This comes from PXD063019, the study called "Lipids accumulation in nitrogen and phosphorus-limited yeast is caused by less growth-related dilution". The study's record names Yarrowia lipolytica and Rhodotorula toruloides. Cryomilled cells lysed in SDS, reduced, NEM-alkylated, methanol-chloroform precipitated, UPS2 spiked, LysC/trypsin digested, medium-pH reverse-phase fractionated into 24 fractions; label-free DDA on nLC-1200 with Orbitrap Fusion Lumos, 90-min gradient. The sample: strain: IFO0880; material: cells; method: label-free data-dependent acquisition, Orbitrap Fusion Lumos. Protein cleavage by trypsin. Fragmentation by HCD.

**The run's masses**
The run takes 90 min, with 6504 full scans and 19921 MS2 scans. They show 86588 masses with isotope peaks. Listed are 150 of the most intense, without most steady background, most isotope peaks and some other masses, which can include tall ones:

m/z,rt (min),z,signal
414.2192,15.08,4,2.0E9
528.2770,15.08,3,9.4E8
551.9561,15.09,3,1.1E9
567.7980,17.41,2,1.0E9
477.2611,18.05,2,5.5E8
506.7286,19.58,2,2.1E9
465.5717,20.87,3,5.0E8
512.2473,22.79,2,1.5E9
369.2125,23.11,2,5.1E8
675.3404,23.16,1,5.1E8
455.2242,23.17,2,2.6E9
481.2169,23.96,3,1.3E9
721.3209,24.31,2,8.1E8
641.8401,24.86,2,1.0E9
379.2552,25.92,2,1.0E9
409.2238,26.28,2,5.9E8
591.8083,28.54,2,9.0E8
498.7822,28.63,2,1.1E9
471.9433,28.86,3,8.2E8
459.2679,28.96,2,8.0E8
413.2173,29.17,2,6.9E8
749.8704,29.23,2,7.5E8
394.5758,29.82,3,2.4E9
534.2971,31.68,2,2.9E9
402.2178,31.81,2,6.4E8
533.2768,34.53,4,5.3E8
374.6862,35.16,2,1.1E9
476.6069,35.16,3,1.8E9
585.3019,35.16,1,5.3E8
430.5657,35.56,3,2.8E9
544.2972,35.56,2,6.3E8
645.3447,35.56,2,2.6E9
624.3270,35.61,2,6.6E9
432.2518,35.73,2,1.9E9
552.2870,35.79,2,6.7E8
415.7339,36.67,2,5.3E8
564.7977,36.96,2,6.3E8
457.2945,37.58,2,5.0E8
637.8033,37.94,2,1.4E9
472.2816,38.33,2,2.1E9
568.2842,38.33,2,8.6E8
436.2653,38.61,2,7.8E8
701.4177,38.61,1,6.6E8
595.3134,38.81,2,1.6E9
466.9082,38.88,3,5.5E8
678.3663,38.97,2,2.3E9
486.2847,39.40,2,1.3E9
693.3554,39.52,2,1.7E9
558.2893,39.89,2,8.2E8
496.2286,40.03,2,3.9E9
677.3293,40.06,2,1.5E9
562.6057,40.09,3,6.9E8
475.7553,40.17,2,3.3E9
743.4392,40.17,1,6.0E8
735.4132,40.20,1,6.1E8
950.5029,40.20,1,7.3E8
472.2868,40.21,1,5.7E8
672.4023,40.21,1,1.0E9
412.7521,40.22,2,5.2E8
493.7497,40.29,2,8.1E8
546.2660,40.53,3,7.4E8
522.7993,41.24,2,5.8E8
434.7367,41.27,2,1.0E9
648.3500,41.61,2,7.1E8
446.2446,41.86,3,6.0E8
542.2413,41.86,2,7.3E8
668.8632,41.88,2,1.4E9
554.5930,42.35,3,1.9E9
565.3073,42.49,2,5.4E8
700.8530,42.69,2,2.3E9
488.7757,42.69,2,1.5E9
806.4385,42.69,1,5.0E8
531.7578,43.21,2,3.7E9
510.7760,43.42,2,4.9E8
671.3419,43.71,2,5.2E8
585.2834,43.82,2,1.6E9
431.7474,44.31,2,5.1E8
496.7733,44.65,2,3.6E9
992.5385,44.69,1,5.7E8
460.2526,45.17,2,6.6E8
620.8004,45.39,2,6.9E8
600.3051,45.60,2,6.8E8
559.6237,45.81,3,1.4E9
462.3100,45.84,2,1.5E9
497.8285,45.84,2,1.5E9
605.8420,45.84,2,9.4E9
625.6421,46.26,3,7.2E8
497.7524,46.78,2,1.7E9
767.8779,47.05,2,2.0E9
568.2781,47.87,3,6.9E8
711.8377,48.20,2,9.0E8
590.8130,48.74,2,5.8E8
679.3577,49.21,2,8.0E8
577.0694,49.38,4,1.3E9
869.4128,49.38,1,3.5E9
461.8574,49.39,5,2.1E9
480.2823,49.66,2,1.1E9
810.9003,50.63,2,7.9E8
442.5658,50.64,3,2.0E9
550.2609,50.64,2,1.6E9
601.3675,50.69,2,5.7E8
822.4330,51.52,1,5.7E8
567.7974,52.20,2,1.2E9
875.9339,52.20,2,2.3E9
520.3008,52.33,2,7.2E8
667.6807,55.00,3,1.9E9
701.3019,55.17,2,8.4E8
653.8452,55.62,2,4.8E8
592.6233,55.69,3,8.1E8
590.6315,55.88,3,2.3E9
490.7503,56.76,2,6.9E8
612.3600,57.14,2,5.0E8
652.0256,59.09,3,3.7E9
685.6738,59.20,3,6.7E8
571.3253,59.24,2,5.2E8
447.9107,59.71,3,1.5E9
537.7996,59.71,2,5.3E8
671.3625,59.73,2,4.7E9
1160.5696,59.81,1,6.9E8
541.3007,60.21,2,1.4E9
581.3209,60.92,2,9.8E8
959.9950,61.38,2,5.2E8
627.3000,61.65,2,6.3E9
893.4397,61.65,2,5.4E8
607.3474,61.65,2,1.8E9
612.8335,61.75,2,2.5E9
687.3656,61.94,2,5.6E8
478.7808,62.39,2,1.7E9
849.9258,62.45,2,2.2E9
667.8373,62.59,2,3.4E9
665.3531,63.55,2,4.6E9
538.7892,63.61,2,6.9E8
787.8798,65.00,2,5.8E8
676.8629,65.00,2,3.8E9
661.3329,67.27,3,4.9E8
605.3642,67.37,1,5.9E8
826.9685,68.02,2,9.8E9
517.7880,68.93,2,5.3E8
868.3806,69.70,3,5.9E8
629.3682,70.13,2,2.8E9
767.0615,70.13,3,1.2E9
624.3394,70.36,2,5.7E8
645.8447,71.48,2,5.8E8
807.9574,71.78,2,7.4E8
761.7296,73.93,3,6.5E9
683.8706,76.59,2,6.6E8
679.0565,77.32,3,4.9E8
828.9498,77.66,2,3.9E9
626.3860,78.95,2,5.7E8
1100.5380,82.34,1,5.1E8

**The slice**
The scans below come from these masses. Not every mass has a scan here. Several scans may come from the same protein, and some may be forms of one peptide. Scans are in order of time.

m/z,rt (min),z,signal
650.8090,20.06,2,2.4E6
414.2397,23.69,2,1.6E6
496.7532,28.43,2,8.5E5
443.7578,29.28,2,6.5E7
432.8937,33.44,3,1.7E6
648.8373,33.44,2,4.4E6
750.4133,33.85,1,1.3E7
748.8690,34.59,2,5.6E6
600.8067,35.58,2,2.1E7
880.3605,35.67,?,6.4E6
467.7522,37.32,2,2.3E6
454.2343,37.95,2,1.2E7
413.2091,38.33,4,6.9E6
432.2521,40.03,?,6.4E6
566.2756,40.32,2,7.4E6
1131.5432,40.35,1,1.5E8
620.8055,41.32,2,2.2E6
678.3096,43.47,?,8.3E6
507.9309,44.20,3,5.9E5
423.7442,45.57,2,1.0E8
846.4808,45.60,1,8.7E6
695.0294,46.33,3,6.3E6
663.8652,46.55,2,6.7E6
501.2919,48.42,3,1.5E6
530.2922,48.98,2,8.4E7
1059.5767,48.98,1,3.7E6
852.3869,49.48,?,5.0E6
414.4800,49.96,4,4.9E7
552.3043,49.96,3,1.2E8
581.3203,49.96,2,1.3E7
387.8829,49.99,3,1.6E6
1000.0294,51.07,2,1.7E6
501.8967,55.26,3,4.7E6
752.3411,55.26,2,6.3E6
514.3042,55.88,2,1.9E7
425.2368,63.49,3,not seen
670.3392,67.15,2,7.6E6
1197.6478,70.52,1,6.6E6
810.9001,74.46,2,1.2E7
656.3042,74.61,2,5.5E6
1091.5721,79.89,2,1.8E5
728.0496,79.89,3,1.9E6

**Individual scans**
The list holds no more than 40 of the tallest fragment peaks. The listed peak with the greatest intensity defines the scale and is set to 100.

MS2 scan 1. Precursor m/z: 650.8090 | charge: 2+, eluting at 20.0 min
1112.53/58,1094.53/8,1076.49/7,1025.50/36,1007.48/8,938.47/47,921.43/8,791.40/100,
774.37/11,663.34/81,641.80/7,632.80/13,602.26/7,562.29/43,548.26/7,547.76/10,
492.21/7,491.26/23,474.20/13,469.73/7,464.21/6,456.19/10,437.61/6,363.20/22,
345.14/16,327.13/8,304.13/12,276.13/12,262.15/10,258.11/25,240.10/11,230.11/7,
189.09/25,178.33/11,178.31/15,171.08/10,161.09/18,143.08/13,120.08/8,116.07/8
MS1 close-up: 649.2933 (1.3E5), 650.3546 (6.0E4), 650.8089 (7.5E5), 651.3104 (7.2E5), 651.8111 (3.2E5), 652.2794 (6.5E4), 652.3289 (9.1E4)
Marked peaks:
y2: 262.15
y3: 363.20
y4: 491.26
y5: 562.29
y6: 663.34
y7: 791.40
y8: 938.47
y9: 1025.50
y10: 1112.53
b2: 189.09
y7-17: 774.37
y9-18: 1007.48
y10-18: 1094.53
y10-18^2: 547.76
y10-17^2: 548.26
b2-18: 171.08
b3-18: 258.11
b4-18: 345.14
b5-18: 492.21
a2: 161.09
prec-18^2: 641.80
internal QT: 230.11
internal FQ: 276.13
internal SFQT: 464.21
immonium F: 120.08
Top hit: STSSFQTAQTSR
Probability correct: 99%
From: GAF domain-containing protein (FGENESH: predicted gene_2.570, A0A0K3CAH2)

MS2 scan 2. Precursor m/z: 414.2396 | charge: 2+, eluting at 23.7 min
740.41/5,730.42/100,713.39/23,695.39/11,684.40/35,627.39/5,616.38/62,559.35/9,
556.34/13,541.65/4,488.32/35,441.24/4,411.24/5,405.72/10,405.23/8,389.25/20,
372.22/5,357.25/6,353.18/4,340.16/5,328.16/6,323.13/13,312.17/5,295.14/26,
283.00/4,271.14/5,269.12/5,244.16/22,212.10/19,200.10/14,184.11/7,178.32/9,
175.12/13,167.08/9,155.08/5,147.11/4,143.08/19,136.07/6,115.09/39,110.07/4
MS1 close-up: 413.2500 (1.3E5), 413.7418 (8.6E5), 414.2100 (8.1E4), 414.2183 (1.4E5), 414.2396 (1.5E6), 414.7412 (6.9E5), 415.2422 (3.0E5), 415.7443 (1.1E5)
Marked peaks:
y1: 175.12
y3: 389.25
y4: 488.32
y5: 559.35
y6: 616.38
y7: 730.42
b2: 212.10
b3: 269.12
b4: 340.16
y3-17: 372.22
y7-17: 713.39
b4-17: 323.13
a2: 184.11
prec-18^2: 405.23
prec-17^2: 405.72
Top hit: PNGAVTIR
Probability correct: 99%
From: RHTO0S01e07228g1_1 (AAT19DRAFT_9351, A0A061AKE7)

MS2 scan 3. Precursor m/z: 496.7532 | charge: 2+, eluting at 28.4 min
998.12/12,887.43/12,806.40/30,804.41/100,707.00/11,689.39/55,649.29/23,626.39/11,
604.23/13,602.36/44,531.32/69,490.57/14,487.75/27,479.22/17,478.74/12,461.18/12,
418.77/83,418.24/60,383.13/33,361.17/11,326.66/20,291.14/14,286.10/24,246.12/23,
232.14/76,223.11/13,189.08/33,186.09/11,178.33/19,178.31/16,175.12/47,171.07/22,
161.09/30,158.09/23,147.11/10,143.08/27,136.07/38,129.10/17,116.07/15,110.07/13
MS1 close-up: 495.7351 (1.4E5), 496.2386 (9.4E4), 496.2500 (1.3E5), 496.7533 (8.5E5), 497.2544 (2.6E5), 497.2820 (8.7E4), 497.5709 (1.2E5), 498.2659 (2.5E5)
Marked peaks:
y1: 175.12
y2: 232.14
y4: 418.24
y5: 531.32
y6: 602.36
y7: 689.39
y8: 804.41
b2: 189.08
y1-17: 158.09
b2-18: 171.07
b3-18: 286.10
a2: 161.09
prec-18^2: 487.75
Top hit: STDSALSVGR
Probability correct: 99%
From: Proteophosphoglycan ppg4 (AAT19DRAFT_13080, A0A2T0ADI1)

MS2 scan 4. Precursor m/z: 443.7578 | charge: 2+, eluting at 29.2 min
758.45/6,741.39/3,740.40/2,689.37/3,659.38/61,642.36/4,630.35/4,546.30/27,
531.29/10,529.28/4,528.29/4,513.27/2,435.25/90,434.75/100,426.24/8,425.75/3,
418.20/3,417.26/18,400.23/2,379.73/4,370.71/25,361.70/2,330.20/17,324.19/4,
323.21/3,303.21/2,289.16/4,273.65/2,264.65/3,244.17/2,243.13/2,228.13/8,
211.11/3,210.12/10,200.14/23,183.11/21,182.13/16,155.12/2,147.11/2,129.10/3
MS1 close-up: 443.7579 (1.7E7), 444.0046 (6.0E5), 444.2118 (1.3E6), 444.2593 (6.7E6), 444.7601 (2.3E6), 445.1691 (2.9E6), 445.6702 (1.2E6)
Marked peaks:
y1: 147.11
y3: 417.26
y4: 546.30
y4^2: 273.65
y5: 659.38
y5^2: 330.20
y6: 758.45
y6^2: 379.73
b2: 228.13
b6^2: 370.71
y1-18: 129.10
y3-17: 400.23
y4-18: 528.29
y4-17: 529.28
y4-18^2: 264.65
y5-17: 642.36
b2-18: 210.12
b2-17: 211.11
b3-18: 323.21
b3-17: 324.19
b6-18^2: 361.70
a2: 200.14
prec-18^2: 434.75
prec-17^2: 435.25
internal LE: 243.13
internal LERN: 513.27
Top hit: QVLERNK
Probability correct: 70%
From: Uncharacterized protein (B0I71DRAFT_133415, A0A1H6PW81, Yarrowia lipolytica), if the peptide is right

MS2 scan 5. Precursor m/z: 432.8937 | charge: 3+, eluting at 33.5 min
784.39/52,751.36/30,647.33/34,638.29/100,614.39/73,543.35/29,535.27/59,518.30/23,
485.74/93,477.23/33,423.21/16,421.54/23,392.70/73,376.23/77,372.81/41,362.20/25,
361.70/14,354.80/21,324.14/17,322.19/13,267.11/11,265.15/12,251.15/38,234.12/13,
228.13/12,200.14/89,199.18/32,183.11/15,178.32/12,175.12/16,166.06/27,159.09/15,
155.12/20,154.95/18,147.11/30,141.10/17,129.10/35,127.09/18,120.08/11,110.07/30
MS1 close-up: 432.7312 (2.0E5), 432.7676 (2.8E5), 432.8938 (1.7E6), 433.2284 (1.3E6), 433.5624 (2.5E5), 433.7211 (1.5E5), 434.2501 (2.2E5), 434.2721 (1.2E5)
Marked peaks:
y1: 147.11
y3: 362.20
y5: 518.30
y6: 647.33
y7: 784.39
y7^2: 392.70
y8^2: 485.74
y9^2: 535.27
b2: 228.13
y1-18: 129.10
y8-17^2: 477.23
a2: 200.14
internal HE: 267.11
internal WH: 324.14
internal VWH: 423.21
immonium H: 110.07
immonium W: 159.09
Top hit: NIVWHEGVSQK
Probability correct: 99%
From: Adenylyl-sulfate kinase (Rt10032_c06g2814, A0A511KEK0)

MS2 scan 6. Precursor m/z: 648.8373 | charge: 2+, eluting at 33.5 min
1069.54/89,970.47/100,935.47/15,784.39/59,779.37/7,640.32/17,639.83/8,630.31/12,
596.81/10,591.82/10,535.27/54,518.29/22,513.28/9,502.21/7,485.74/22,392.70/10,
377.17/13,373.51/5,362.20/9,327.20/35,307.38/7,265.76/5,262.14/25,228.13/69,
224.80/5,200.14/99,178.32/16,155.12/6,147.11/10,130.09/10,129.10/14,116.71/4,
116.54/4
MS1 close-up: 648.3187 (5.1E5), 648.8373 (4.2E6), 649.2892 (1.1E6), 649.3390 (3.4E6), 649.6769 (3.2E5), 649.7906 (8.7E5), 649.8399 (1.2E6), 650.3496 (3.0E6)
The same neutral mass as scan 5, in a different charge state and at about the same time. Recurring here: that scan's b2, y1, y3, y5, y7, y7^2, y8^2 and y9^2.
Marked peaks:
y1: 147.11
y3: 362.20
y5: 518.29
y7: 784.39
y7^2: 392.70
y8: 970.47
y8^2: 485.74
y9: 1069.54
y9^2: 535.27
y10^2: 591.82
b2: 228.13
b3: 327.20
b4: 513.28
b8: 935.47
y1-18: 129.10
y1-17: 130.09
y6-17: 630.31
a2: 200.14
prec-18^2: 639.83
prec-17^2: 640.32
Top hit: NIVWHEGVSQK
Probability correct: 99%
From: Adenylyl-sulfate kinase (Rt10032_c06g2814, A0A511KEK0)

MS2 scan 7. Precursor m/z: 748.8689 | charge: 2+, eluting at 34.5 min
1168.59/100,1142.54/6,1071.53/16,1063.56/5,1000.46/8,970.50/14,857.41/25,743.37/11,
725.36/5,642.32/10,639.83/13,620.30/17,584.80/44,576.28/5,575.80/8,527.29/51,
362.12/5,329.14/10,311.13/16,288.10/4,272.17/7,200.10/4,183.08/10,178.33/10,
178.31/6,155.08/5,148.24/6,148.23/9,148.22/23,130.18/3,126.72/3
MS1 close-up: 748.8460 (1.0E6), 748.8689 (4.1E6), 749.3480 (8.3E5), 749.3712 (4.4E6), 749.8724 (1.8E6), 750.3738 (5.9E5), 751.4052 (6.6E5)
Marked peaks:
y2: 272.17
y5: 527.29
y6: 642.32
y7: 743.37
y8: 857.41
y9: 970.50
y11: 1168.59
y11^2: 584.80
b3: 329.14
y7-18: 725.36
y11-18^2: 575.80
y11-17^2: 576.28
y12-18^2: 639.83
b2-18: 183.08
b3-18: 311.13
internal AQ: 200.10
Top hit: EAQPTLNTDPSAPR
Probability correct: 99%
From: Proteophosphoglycan ppg4 (FGENESH: predicted gene_12.35, A0A0K3CK00)

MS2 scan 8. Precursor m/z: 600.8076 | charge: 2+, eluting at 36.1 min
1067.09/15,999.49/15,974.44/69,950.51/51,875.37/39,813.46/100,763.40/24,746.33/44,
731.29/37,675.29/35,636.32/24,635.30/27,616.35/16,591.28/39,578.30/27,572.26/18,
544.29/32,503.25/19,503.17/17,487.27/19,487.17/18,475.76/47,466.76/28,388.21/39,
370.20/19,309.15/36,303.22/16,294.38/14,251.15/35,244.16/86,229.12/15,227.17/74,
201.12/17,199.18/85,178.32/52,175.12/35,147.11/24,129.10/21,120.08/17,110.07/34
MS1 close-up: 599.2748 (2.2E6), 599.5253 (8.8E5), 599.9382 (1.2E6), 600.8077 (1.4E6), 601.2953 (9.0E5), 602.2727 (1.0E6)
Marked peaks:
y1: 147.11
y2: 244.16
y5: 503.25
y7: 675.29
y8: 746.33
y9: 875.37
y10: 974.44
b2: 227.17
y1-18: 129.10
a2: 199.18
Top hit: ILVEAGN(+0.98)SGDPK
Probability correct: 95%
From: Proteophosphoglycan ppg4 (FGENESH: predicted gene_12.35, A0A0K3CK00)

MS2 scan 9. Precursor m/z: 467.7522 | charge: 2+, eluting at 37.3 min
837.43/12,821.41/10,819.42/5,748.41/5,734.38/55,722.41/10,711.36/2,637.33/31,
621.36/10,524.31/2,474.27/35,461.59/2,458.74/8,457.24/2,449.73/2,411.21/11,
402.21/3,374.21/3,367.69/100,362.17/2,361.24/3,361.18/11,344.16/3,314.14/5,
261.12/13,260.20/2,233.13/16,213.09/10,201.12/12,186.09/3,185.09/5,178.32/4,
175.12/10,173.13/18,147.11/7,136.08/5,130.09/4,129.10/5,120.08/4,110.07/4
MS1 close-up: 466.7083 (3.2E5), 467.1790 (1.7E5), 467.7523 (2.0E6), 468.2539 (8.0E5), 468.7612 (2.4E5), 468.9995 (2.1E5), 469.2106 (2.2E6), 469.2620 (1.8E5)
Marked peaks:
y1: 175.12
y3: 361.18
y4: 474.27
y5: 637.33
y6: 734.38
y6^2: 367.69
y7: 821.41
y7^2: 411.21
b2: 201.12
y4-17: 457.24
y7-18^2: 402.21
a2: 173.13
internal SP: 185.09
internal PY-28: 233.13
internal PY: 261.12
internal PYL: 374.21
immonium Y: 136.08
Top hit: ISPYLADR
Probability correct: 99%
From: Adenylyl-sulfate kinase (Rt10032_c06g2814, A0A511KEK0)

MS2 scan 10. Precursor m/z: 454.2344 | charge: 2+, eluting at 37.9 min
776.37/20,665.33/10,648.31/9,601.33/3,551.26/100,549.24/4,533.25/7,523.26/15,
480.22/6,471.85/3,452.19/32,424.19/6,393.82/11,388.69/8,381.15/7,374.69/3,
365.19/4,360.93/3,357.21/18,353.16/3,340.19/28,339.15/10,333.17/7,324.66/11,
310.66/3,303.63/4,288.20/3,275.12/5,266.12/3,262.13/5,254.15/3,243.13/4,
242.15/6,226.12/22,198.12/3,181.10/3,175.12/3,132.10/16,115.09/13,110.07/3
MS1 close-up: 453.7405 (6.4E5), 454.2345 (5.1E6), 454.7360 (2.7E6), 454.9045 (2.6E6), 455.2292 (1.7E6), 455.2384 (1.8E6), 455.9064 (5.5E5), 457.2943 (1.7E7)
Marked peaks:
y1: 132.10
y3: 357.21
b4: 381.15
b5: 452.19
b6: 551.26
b7: 648.31
b7^2: 324.66
b8: 776.37
b8^2: 388.69
y2-18: 242.15
y2-17: 243.13
y3-17: 340.19
b6-18: 533.25
a4: 353.16
a5: 424.19
a6: 523.26
internal PQ-28: 198.12
internal PQ: 226.12
internal GHA: 266.12
internal GHAV: 365.19
immonium H: 110.07
Top hit: ADGHAVPQI
Probability correct: 80%
From: Lincomycin-condensing protein lmbA (FGENESH: predicted gene_12.279, A0A0K3CMQ4), if the peptide is right

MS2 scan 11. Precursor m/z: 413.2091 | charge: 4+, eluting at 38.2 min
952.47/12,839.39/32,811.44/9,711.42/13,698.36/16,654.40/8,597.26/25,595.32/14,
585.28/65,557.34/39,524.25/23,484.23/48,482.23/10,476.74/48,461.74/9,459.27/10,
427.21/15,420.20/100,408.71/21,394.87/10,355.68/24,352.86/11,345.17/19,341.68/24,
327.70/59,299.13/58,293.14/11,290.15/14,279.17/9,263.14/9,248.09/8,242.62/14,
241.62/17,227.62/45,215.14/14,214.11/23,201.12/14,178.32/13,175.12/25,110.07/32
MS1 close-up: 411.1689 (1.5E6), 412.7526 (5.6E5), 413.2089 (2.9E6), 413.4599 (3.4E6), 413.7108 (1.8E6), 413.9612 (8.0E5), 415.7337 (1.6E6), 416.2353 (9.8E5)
Marked peaks:
y1: 175.12
y2: 290.15
y3: 427.21
y3^2: 214.11
y4: 484.23
y4^2: 242.62
y5: 585.28
y5^2: 293.14
y6: 698.36
y7: 811.44
b3: 345.17
b4: 482.23
b4^2: 241.62
b5: 597.26
b5^2: 299.13
b6^2: 355.68
b7: 839.39
b7^2: 420.20
b8: 952.47
b8^2: 476.74
y8-18^2: 461.74
prec-18^4: 408.71
internal LT: 215.14
immonium H: 110.07
Top hit: RMGHDIELLTGHDR
Probability correct: 99%
From: Lincomycin-condensing protein lmbA (FGENESH: predicted gene_12.279, A0A0K3CMQ4)

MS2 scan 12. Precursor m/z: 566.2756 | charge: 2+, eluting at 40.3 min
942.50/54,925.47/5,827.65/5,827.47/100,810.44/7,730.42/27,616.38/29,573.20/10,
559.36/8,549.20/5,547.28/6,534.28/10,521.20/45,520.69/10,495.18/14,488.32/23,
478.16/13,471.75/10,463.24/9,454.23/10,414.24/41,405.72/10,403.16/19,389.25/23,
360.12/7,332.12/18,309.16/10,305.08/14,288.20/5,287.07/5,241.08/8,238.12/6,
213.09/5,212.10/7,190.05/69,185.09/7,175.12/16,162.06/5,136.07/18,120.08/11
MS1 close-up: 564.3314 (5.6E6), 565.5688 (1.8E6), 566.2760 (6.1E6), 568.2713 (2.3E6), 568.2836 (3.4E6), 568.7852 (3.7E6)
Relative to scan 2, this peptide measures about 304.07 Da heavier. Shared peaks include scan 2's y1, y3, y4, y5, y6 and y7. Shifted by that mass: scan 2's b3 to 573.20 (b5 here).
Marked peaks:
y1: 175.12
y2: 288.20
y3: 389.25
y4: 488.32
y5: 559.36
y6: 616.38
y7: 730.42
y8: 827.47
y8^2: 414.24
y9: 942.50
y9^2: 471.75
b1: 190.05
b2: 305.08
b5: 573.20
y8-17: 810.44
y8-17^2: 405.72
y9-17: 925.47
y9-17^2: 463.24
b2-64: 241.08
b2-18: 287.07
a1: 162.06
prec-64^2: 534.28
internal DP-28: 185.09
internal PN: 212.10
internal DP: 213.09
Top hit: (+42.01)-M(+15.99)DPNGAVTIR
Probability correct: 99%
From: RHTO0S01e07228g1_1 (AAT19DRAFT_9351, A0A061AKE7)

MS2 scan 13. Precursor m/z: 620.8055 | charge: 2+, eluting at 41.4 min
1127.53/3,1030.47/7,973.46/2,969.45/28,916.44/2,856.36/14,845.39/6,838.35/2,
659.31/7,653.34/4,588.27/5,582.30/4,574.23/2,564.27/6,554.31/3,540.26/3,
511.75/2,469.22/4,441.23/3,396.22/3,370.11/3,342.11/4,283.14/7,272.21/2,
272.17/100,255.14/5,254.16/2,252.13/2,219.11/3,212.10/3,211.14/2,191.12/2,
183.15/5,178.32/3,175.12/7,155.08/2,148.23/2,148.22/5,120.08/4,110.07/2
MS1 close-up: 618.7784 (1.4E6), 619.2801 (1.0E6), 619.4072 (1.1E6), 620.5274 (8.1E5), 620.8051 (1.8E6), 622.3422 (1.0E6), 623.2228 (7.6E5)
Marked peaks:
y1: 175.12
y2: 272.17
y6: 588.27
y7: 659.31
y8: 845.39
y9: 916.44
y10: 973.46
y11: 1030.47
y12: 1127.53
y12^2: 564.27
b2: 211.14
b5: 396.22
b6: 582.30
b7: 653.34
b11: 969.45
y2-18: 254.16
y2-17: 255.14
a2: 183.15
a6: 554.31
internal PG: 155.08
internal PGG: 212.10
internal PGGA: 283.14
internal PGGAW: 469.22
internal PGGAWA: 540.26
Top hit: LPGGAWAGGSDPR
Probability correct: 99%
From: Lincomycin-condensing protein lmbA (FGENESH: predicted gene_12.279, A0A0K3CMQ4)

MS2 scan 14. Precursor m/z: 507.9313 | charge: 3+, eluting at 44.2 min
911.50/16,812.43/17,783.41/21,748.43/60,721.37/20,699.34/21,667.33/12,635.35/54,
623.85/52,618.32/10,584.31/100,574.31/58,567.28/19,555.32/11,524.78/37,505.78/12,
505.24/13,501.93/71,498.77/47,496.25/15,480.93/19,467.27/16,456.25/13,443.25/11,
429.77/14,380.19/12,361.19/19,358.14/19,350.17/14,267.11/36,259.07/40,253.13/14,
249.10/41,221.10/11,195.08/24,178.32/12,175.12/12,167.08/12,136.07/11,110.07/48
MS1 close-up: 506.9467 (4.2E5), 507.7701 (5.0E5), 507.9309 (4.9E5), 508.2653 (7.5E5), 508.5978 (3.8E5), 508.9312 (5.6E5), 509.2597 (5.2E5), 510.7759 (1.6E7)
Marked peaks:
y5: 584.31
y6: 721.37
y6^2: 361.19
y8^2: 467.27
y9^2: 524.78
y10^2: 574.31
y11^2: 623.85
y5-17: 567.28
b2-17: 259.07
b3-17: 358.14
b7-18: 783.41
prec-18^3: 501.93
immonium H: 110.07
Top hit: QM(+15.99)VVDVLHPTRPN
Probability correct: 99%
From: RHTO0S01e07228g1_1 (AAT19DRAFT_9351, A0A061AKE7)

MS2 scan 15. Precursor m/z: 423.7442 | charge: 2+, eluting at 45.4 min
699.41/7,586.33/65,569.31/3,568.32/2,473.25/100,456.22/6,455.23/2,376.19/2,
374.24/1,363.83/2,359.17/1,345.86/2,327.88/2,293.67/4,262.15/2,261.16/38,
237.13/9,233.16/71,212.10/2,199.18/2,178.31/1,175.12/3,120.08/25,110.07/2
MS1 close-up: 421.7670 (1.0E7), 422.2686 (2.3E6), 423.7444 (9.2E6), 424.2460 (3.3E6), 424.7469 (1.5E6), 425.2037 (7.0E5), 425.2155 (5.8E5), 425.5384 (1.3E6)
Marked peaks:
y1: 175.12
y2: 262.15
y3: 376.19
y4: 473.25
y4^2: 237.13
y5: 586.33
y5^2: 293.67
y6: 699.41
b2: 261.16
b3: 374.24
y3-17: 359.17
y4-18: 455.23
y4-17: 456.22
y5-17: 569.31
a2: 233.16
internal PN: 212.10
immonium F: 120.08
Top hit: FIIPNSR
Probability correct: 99%
From: BY PROTMAP: gi|472588468|gb|EMS25940.1| poly(RC)-binding protein 2/3/4 [Rhodosporidium toruloides NP11] gi|647396260|emb|CDR38284.1| RHTO0S03e07580g1_1 [Rhodosporidium toruloides] (FGENESH: predicted gene_1.556, A0A0K3C869)

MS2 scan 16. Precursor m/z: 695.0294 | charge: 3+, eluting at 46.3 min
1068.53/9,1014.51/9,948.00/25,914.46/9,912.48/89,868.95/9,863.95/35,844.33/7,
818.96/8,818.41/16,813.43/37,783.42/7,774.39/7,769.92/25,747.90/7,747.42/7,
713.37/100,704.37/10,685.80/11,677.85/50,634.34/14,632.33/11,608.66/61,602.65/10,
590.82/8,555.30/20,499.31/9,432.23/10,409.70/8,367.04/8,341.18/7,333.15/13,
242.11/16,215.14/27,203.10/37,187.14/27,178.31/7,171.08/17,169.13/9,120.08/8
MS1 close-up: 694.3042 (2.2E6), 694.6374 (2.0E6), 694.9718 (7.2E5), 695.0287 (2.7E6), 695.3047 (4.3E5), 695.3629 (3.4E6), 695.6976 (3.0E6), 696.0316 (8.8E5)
Marked peaks:
y4: 499.31
y10^2: 555.30
y11^2: 590.82
y12^2: 634.34
y13^2: 677.85
y14^2: 713.37
y15^2: 769.92
y16^2: 813.43
y17^2: 863.95
y18^2: 912.48
y18^3: 608.66
y19^2: 948.00
y19^3: 632.33
y14-18^2: 704.37
b2-18: 171.08
b3-18: 242.11
internal TL-28: 187.14
internal TL: 215.14
Top hit: STAPTSIASSAPSPTLDARPR
Probability correct: 99%
From: Proteophosphoglycan ppg4 (AAT19DRAFT_16060, A0A2T0A5L8)

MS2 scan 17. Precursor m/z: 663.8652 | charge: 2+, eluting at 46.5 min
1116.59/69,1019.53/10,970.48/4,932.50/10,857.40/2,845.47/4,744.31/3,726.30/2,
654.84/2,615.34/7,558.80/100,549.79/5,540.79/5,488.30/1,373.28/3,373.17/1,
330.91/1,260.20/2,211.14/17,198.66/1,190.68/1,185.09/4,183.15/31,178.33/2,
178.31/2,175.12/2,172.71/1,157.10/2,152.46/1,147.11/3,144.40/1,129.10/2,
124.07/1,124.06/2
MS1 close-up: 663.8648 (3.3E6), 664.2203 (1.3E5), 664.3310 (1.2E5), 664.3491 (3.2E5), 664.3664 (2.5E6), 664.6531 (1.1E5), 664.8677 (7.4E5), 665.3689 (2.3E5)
Marked peaks:
y1: 147.11
y2: 260.20
y3: 373.28
y4: 488.30
y7: 845.47
y8: 932.50
y9: 1019.53
y10: 1116.59
y10^2: 558.80
y11^2: 615.34
b2: 211.14
y1-18: 129.10
y10-18^2: 549.79
a2: 183.15
internal PS-28: 157.10
internal PS: 185.09
internal PSST: 373.17
Top hit: PLPSSTQQDILK
Probability correct: 95%
Other candidates: PIPSSTQQDILK 5%
From: Actin cytoskeleton organization protein (FGENESH: predicted gene_7.191, A0A0K3CHD2)

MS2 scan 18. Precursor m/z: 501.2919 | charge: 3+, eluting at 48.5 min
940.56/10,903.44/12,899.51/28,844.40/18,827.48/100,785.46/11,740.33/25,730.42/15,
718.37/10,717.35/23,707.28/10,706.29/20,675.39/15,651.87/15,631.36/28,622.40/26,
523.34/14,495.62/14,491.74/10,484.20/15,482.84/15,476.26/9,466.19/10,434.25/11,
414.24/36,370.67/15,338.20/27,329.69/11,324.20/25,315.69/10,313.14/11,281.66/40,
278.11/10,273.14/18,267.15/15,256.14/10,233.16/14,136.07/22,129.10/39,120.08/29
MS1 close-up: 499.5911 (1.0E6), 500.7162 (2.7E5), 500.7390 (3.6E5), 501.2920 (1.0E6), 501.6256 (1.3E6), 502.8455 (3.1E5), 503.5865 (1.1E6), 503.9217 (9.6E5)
Marked peaks:
y5: 631.36
y6: 730.42
y7: 827.48
y7^2: 414.24
y8: 940.56
y11^2: 651.87
b4: 434.25
b5^2: 281.66
b6: 675.39
b6^2: 338.20
y1-18: 129.10
b5-17^2: 273.14
b6-17^2: 329.69
prec-17^3: 495.62
internal PHQL: 476.26
Top hit: KAPHQLPVWNLAK
Probability correct: 99%
From: Proteophosphoglycan ppg4 (FGENESH: predicted gene_12.35, A0A0K3CK00)

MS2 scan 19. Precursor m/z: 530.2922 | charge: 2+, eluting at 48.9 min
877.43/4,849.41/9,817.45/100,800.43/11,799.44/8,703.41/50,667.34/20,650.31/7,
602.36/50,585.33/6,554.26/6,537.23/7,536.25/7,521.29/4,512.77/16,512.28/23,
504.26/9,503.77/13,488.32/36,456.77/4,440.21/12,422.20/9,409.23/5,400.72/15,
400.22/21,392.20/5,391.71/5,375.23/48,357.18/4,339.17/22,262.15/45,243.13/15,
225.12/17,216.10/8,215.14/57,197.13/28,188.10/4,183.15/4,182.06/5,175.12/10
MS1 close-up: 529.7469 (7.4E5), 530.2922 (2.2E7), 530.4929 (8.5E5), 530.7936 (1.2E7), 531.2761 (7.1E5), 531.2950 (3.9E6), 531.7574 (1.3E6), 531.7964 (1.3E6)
Marked peaks:
y1: 175.12
y2: 262.15
y3: 375.23
y4: 488.32
y5: 602.36
y6: 703.41
y7: 817.45
y7^2: 409.23
b2: 243.13
b3: 357.18
y5-17: 585.33
y7-18: 799.44
y7-17: 800.43
y7-18^2: 400.22
y7-17^2: 400.72
y8-18^2: 456.77
b2-18: 225.12
b3-18: 339.17
b4-18: 440.21
b5-18: 554.26
b6-18: 667.34
a2: 215.14
prec-18^2: 521.29
internal NT-28: 188.10
internal NT: 216.10
Top hit: ELNTNLLSR
Probability correct: 99%
From: BY PROTMAP: gi|342319138|gb|EGU11089.1| purine nucleoside permease [Rhodotorula glutinis ATCC 204091] (FGENESH: predicted gene_3.10, A0A0K3CA02)

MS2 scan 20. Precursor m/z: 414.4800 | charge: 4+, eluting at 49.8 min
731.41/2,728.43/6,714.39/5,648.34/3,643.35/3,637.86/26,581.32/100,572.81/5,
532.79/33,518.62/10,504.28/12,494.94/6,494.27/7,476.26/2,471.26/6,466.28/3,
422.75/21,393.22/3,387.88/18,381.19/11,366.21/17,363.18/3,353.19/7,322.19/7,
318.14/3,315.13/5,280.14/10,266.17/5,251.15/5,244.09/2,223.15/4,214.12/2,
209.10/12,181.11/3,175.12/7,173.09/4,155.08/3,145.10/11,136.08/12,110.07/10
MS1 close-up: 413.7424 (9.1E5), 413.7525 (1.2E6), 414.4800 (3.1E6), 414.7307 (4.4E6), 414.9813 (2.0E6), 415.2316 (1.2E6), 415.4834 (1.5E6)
Marked peaks:
y1: 175.12
y4^2: 266.17
y6: 731.41
y6^2: 366.21
y7^2: 422.75
y8^2: 504.28
y9^2: 532.79
y10^2: 581.32
y10^3: 387.88
y11^2: 637.86
y12^3: 471.26
y13^3: 494.94
y14^3: 518.62
b2: 173.09
b4: 381.19
b5: 494.27
b7: 648.34
y5-17: 643.35
y6-17: 714.39
y10-17^2: 572.81
b2-18: 155.08
b4-18: 363.18
b5-18: 476.26
a2: 145.10
a4: 353.19
a5: 466.28
internal AH-28: 181.11
internal AH: 209.10
internal HL-28: 223.15
internal HL: 251.15
internal AAH: 280.14
internal PGY: 318.14
internal AHL: 322.19
internal AAHL: 393.22
immonium H: 110.07
immonium Y: 136.08
Top hit: TAAHLPGYLAESLRR
Probability correct: 99%
From: Proteophosphoglycan ppg4 (FGENESH: predicted gene_12.35, A0A0K3CK00)

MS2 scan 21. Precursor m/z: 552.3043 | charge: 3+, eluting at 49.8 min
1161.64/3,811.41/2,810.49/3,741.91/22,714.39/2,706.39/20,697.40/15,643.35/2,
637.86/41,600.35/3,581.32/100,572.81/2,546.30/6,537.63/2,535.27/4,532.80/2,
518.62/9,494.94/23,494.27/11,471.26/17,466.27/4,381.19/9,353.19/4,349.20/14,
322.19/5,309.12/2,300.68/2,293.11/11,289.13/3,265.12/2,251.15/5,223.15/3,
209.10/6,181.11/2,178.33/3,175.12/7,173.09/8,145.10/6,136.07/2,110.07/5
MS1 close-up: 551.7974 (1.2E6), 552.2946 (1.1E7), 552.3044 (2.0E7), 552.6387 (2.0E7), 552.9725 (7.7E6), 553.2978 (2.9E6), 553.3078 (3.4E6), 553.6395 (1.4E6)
The same neutral mass as scan 20, in a different charge state and at about the same time. Recurring here: that scan's b5, y1, y9^2, y10^2, y11^2, y12^3, y13^3 and y14^3.
Marked peaks:
y1: 175.12
y9^2: 532.80
y10: 1161.64
y10^2: 581.32
y11^2: 637.86
y12^2: 706.39
y12^3: 471.26
y13^2: 741.91
y13^3: 494.94
y14^3: 518.62
b2: 173.09
b4: 381.19
b5: 494.27
b8: 811.41
y5-17: 643.35
y5-17^2: 322.19
y6-17: 714.39
y10-17^2: 572.81
y12-18^2: 697.40
a2: 145.10
a4: 353.19
a5: 466.27
prec-18^3: 546.30
internal AH: 209.10
internal HL-28: 223.15
internal HL: 251.15
immonium H: 110.07
immonium Y: 136.07
Top hit: TAAHLPGYLAESLRR
Probability correct: 99%
From: Proteophosphoglycan ppg4 (FGENESH: predicted gene_12.35, A0A0K3CK00)

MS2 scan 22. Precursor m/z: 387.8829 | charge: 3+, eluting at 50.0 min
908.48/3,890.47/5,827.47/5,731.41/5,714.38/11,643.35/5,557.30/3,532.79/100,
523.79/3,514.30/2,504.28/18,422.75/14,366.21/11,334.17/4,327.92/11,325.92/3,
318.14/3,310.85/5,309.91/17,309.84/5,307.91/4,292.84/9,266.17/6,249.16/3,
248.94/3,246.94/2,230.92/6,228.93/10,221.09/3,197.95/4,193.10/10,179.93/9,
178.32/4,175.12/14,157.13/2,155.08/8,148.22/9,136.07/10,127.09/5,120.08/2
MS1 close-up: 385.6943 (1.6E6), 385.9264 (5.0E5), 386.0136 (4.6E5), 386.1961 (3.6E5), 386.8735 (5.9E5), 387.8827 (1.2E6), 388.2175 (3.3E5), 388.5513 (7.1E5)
Compared with scan 20, this peptide measures about 493.26 Da lighter. The two peak together, so the shorter may have broken off the longer in the ion source. Shared peaks include that scan's y1, y4^2, y6, y6^2, y7^2, y8^2 and y9^2. Shifted by that mass: scan 20's b7 to 155.08 (b2 here).
Marked peaks:
y1: 175.12
y4^2: 266.17
y6: 731.41
y6^2: 366.21
y7^2: 422.75
y8^2: 504.28
y9^2: 532.79
b2: 155.08
b3: 318.14
y5-17: 643.35
y6-17: 714.38
y7-17: 827.47
y9-18^2: 523.79
a2: 127.09
internal GY-28: 193.10
internal GY: 221.09
internal GYL: 334.17
immonium Y: 136.07
Top hit: PGYLAESLRR
Probability correct: 99%
From: Proteophosphoglycan ppg4 (FGENESH: predicted gene_12.35, A0A0K3CK00)

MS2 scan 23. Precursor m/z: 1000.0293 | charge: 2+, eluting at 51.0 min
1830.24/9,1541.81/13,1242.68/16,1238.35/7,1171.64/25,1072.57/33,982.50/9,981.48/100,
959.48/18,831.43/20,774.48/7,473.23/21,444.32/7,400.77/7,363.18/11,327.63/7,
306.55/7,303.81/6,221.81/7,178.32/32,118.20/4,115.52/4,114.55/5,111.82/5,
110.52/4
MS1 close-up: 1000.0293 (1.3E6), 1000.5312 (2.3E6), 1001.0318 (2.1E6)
Marked peaks:
y8: 831.43
y9: 959.48
y10: 1072.57
y11: 1171.64
y12: 1242.68
y17: 1541.81
Top hit: IAATTGGGGAAVLQGEAVQATR
Probability correct: 90%
From: Mitochondrial carrier domain-containing protein (AAT19DRAFT_8434, A0A2T0AH89)

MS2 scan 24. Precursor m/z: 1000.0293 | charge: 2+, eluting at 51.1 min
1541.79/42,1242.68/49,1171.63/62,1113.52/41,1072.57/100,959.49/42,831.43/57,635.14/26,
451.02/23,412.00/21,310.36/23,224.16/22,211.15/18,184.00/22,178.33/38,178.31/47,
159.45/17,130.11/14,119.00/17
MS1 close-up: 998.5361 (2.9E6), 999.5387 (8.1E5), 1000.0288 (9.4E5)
Same precursor as scan 23 and at about the same time. Shared peaks include scan 23's y8, y9, y10, y11, y12 and y17.
Marked peaks:
y8: 831.43
y9: 959.49
y10: 1072.57
y11: 1171.63
y12: 1242.68
y17: 1541.79
Top hit: IAATTGGGGAAVLQGEAVQATR
Probability correct: 90%
From: Mitochondrial carrier domain-containing protein (AAT19DRAFT_8434, A0A2T0AH89)

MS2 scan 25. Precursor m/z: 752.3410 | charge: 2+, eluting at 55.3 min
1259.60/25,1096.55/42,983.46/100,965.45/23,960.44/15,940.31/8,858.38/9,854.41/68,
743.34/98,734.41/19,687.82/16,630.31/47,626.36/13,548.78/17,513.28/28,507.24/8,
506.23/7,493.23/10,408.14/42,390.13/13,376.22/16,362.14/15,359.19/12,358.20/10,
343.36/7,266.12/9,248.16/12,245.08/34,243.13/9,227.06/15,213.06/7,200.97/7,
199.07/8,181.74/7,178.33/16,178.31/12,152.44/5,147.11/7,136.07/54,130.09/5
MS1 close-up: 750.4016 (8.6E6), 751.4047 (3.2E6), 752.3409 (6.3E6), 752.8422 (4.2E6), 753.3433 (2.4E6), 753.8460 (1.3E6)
Marked peaks:
y1: 147.11
y2: 248.16
y3: 376.22
y4: 513.28
y5: 626.36
y6: 854.41
y7: 983.46
y8: 1096.55
y8^2: 548.78
y9: 1259.60
y9^2: 630.31
y10^2: 687.82
b2: 245.08
b3: 408.14
y1-17: 130.09
y3-18: 358.20
y3-17: 359.19
y7-18: 965.45
b2-18: 227.06
b3-18: 390.13
prec-18^2: 743.34
internal LE: 243.13
internal HQ: 266.12
immonium Y: 136.07
Top hit: EDYLEC(+125.05)LHQTK
Probability correct: 99%
From: NADH dehydrogenase [ubiquinone] iron-sulfur protein 5 (FGENESH: predicted gene_15.85, A0A0K3CPN6)

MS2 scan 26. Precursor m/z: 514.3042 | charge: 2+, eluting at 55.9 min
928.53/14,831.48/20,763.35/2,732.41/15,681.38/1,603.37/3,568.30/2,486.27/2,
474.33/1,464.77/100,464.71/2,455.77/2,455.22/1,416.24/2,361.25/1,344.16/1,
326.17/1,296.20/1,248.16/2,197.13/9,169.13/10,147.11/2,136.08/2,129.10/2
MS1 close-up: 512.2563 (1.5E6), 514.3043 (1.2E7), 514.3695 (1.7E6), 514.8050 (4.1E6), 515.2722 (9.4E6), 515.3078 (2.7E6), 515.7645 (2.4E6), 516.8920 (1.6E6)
Marked peaks:
y1: 147.11
y2: 248.16
y3: 361.25
y4: 474.33
y5: 603.37
y6: 732.41
y7: 831.48
y7^2: 416.24
y8: 928.53
y8^2: 464.77
b2: 197.13
b3: 296.20
y1-18: 129.10
y8-18^2: 455.77
a2: 169.13
internal PVE: 326.17
internal PVEE: 455.22
internal PVEEL: 568.30
internal PVEELL: 681.38
Top hit: VPVEELLTK
Probability correct: 99%
From: Lincomycin-condensing protein lmbA (FGENESH: predicted gene_12.279, A0A0K3CMQ4)

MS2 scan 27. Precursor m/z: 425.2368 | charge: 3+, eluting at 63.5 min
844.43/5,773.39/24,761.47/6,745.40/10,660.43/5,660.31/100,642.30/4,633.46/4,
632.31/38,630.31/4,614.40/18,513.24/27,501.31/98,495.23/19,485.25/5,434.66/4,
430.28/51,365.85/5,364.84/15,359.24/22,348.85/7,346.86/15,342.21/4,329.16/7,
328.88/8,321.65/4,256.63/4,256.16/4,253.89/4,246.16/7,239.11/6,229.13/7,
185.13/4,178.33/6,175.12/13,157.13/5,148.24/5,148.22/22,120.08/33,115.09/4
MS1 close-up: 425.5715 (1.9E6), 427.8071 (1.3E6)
Marked peaks:
y1: 175.12
y2: 246.16
y3: 359.24
y4: 430.28
y5: 501.31
y6: 614.40
y7: 761.47
b3: 329.16
b5: 513.24
b6: 660.31
b7: 773.39
b8: 844.43
y2-17: 229.13
y3-17: 342.21
b5-18: 495.23
b6-18: 642.30
b6-18^2: 321.65
a6: 632.31
a7: 745.40
internal LA-28: 157.13
internal LA: 185.13
internal LAA: 256.16
immonium F: 120.08
Top hit: RDGPSFLAALAR
Probability correct: 99%
From: Histone-lysine N-methyltransferase, H3 lysine-79 specific (FGENESH: predicted gene_6.47, A0A0K3CBZ1)

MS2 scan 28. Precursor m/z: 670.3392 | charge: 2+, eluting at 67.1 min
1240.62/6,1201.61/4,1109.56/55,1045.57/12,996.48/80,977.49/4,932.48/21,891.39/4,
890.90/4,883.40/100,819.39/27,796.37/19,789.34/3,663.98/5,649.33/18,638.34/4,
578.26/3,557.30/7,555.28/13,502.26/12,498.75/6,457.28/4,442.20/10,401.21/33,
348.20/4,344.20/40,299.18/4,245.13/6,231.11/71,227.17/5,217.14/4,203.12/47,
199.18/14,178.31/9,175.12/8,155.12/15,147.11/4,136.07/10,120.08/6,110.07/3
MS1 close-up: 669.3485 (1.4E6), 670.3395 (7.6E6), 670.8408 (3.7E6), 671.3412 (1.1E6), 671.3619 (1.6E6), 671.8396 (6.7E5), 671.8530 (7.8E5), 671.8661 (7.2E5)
Marked peaks:
y1: 175.12
y3: 401.21
y4: 502.26
y5: 649.33
y6: 796.37
y7: 883.40
y7^2: 442.20
y8: 996.48
y8^2: 498.75
y9: 1109.56
y9^2: 555.28
y10: 1240.62
b2: 231.11
b3: 344.20
b4: 457.28
y7-64: 819.39
y8-64: 932.48
y9-64: 1045.57
a2: 203.12
prec-64^2: 638.34
internal II-28: 199.18
internal MI-28: 217.14
internal II: 227.17
internal MI: 245.13
immonium F: 120.08
Top hit: VMIISM(+15.99)FTPER
Probability correct: 99%
From: BY PROTMAP: gi|342319138|gb|EGU11089.1| purine nucleoside permease [Rhodotorula glutinis ATCC 204091] (FGENESH: predicted gene_3.10, A0A0K3CA02)

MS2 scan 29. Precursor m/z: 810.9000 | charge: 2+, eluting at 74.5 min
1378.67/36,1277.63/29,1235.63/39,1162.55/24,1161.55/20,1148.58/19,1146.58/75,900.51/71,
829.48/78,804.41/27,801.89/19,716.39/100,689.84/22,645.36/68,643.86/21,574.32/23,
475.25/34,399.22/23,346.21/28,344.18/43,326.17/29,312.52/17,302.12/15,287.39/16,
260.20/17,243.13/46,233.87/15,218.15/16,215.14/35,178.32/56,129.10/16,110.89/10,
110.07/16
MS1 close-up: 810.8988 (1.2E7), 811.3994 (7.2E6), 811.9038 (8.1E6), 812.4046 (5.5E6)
Marked peaks:
y2: 218.15
y4: 346.21
y5: 475.25
y6: 574.32
y7: 645.36
y8: 716.39
y9: 829.48
y10: 900.51
b2: 243.13
b3: 344.18
y1-18: 129.10
b3-18: 326.17
a2: 215.14
Top hit: LETM(+15.99)C(+125.05)ALAAVEGAAK selected as M+2
Probability correct: 99%
From: Eukaryotic translation initiation factor 3 subunit H (FGENESH: predicted gene_1.383, A0A0K3C769)

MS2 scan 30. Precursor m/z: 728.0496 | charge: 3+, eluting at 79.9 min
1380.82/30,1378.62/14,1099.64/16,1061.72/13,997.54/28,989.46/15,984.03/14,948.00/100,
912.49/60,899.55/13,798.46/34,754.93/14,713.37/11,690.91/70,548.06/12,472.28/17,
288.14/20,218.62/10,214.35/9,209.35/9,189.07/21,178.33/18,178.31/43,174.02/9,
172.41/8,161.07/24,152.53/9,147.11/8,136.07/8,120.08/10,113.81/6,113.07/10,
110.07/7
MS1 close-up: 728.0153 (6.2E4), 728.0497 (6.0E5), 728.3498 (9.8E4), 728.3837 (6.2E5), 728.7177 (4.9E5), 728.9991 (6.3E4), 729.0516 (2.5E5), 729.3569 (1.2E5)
Marked peaks:
y1: 147.11
y8: 899.55
y10: 1099.64
y13: 1380.82
y13^2: 690.91
y14^2: 754.93
y15^2: 798.46
y16^2: 912.49
y17^2: 948.00
y18^2: 997.54
b2: 189.07
b3: 288.14
a2: 161.07
Top hit: GMVAC(+125.05)SQPLAAEAGLEILRK
Probability correct: 90%
From: Lincomycin-condensing protein lmbA (FGENESH: predicted gene_12.279, A0A0K3CMQ4)

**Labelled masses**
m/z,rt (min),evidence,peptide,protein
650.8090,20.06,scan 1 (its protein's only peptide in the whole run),STSSFQTAQTSR,GAF domain-containing protein (A0A0K3CAH2) (rests on one peptide)
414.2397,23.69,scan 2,PNGAVTIR,RHTO0S01e07228g1_1 (A0A061AKE7)
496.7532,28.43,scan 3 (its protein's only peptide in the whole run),STDSALSVGR,Proteophosphoglycan ppg4 (A0A2T0ADI1) (rests on one peptide)
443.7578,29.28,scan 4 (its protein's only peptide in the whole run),QVLERNK (uncertain),"Uncharacterized protein (A0A1H6PW81), if the peptide is right (rests on one peptide)"
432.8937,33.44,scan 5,NIVWHEGVSQK,Adenylyl-sulfate kinase (A0A511KEK0)
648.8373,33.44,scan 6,NIVWHEGVSQK,Adenylyl-sulfate kinase (A0A511KEK0)
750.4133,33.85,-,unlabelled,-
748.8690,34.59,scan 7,EAQPTLNTDPSAPR,Proteophosphoglycan ppg4 (A0A0K3CK00)
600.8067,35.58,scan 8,ILVEAGN(+0.98)SGDPK,Proteophosphoglycan ppg4 (A0A0K3CK00)
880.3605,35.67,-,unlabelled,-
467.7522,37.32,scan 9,ISPYLADR,Adenylyl-sulfate kinase (A0A511KEK0)
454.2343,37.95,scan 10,ADGHAVPQI (uncertain),"Lincomycin-condensing protein lmbA (A0A0K3CMQ4), if the peptide is right"
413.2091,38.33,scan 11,RMGHDIELLTGHDR,Lincomycin-condensing protein lmbA (A0A0K3CMQ4)
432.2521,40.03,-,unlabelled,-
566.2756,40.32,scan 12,(+42.01)-M(+15.99)DPNGAVTIR,RHTO0S01e07228g1_1 (A0A061AKE7)
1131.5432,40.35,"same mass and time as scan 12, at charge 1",(+42.01)-M(+15.99)DPNGAVTIR,RHTO0S01e07228g1_1 (A0A061AKE7)
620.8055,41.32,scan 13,LPGGAWAGGSDPR,Lincomycin-condensing protein lmbA (A0A0K3CMQ4)
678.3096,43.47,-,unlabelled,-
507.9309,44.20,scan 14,QM(+15.99)VVDVLHPTRPN,RHTO0S01e07228g1_1 (A0A061AKE7)
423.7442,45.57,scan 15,FIIPNSR,BY PROTMAP: gi|472588468|gb|EMS25940.1| poly(RC)-binding protein 2/3/4 [Rhodosporidium toruloides NP11] gi|647396260|emb|CDR38284.1| RHTO0S03e07580g1_1 [Rhodosporidium toruloides] (A0A0K3C869)
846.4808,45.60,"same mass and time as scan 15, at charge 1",FIIPNSR,BY PROTMAP: gi|472588468|gb|EMS25940.1| poly(RC)-binding protein 2/3/4 [Rhodosporidium toruloides NP11] gi|647396260|emb|CDR38284.1| RHTO0S03e07580g1_1 [Rhodosporidium toruloides] (A0A0K3C869)
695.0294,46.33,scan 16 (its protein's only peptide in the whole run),STAPTSIASSAPSPTLDARPR,Proteophosphoglycan ppg4 (A0A2T0A5L8) (rests on one peptide)
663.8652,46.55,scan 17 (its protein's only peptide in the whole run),PLPSSTQQDILK,Actin cytoskeleton organization protein (A0A0K3CHD2) (rests on one peptide)
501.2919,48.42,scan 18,KAPHQLPVWNLAK,Proteophosphoglycan ppg4 (A0A0K3CK00)
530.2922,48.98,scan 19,ELNTNLLSR,BY PROTMAP: gi|342319138|gb|EGU11089.1| purine nucleoside permease [Rhodotorula glutinis ATCC 204091] (A0A0K3CA02)
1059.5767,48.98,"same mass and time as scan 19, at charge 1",ELNTNLLSR,BY PROTMAP: gi|342319138|gb|EGU11089.1| purine nucleoside permease [Rhodotorula glutinis ATCC 204091] (A0A0K3CA02)
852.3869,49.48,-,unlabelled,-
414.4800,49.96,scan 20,TAAHLPGYLAESLRR,Proteophosphoglycan ppg4 (A0A0K3CK00)
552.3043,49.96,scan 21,TAAHLPGYLAESLRR,Proteophosphoglycan ppg4 (A0A0K3CK00)
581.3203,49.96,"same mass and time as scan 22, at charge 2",PGYLAESLRR,Proteophosphoglycan ppg4 (A0A0K3CK00)
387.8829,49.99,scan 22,PGYLAESLRR,Proteophosphoglycan ppg4 (A0A0K3CK00)
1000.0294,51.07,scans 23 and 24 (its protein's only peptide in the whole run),IAATTGGGGAAVLQGEAVQATR,Mitochondrial carrier domain-containing protein (A0A2T0AH89) (rests on one peptide)
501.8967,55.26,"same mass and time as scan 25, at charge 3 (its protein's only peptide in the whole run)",EDYLEC(+125.05)LHQTK,NADH dehydrogenase [ubiquinone] iron-sulfur protein 5 (A0A0K3CPN6) (rests on one peptide)
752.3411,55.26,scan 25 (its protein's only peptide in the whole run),EDYLEC(+125.05)LHQTK,NADH dehydrogenase [ubiquinone] iron-sulfur protein 5 (A0A0K3CPN6) (rests on one peptide)
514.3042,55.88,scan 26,VPVEELLTK,Lincomycin-condensing protein lmbA (A0A0K3CMQ4)
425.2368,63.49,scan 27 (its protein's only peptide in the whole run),RDGPSFLAALAR,"Histone-lysine N-methyltransferase, H3 lysine-79 specific (A0A0K3CBZ1) (rests on one peptide)"
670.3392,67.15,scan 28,VMIISM(+15.99)FTPER,BY PROTMAP: gi|342319138|gb|EGU11089.1| purine nucleoside permease [Rhodotorula glutinis ATCC 204091] (A0A0K3CA02)
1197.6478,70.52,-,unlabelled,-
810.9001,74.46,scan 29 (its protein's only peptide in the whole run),LETM(+15.99)C(+125.05)ALAAVEGAAK selected as M+2,Eukaryotic translation initiation factor 3 subunit H (A0A0K3C769) (rests on one peptide)
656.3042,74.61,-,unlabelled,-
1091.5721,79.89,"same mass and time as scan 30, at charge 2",GMVAC(+125.05)SQPLAAEAGLEILRK,Lincomycin-condensing protein lmbA (A0A0K3CMQ4)
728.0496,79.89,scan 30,GMVAC(+125.05)SQPLAAEAGLEILRK,Lincomycin-condensing protein lmbA (A0A0K3CMQ4)

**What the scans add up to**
- Scans 2, 12 and 14: 3 peptides of RHTO0S01e07228g1_1 (AAT19DRAFT_9351, A0A061AKE7). These scans cover residues 1-10 and 24-36 of its 134 residues.
- Scans 5, 6 and 9: 2 peptides of Adenylyl-sulfate kinase (Rt10032_c06g2814, A0A511KEK0). These scans cover residues 14-24 and 114-121 of its 208 residues.
- Scans 7, 8, 18, 20, 21 and 22: 5 peptides of Proteophosphoglycan ppg4 (FGENESH: predicted gene_12.35, A0A0K3CK00). These scans cover residues 33-45, 133-161 and 185-196 of its 449 residues.
- Scans 11, 13, 26 and 30: 4 peptides of Lincomycin-condensing protein lmbA (FGENESH: predicted gene_12.279, A0A0K3CMQ4). These scans cover residues 35-54, 350-358, 541-554 and 566-578 of its 587 residues. Scan 10 may belong here too.
- Scans 19 and 28: 2 peptides of BY PROTMAP: gi|342319138|gb|EGU11089.1| purine nucleoside permease [Rhodotorula glutinis ATCC 204091] (FGENESH: predicted gene_3.10, A0A0K3CA02). These scans cover residues 47-57 and 202-210 of its 407 residues.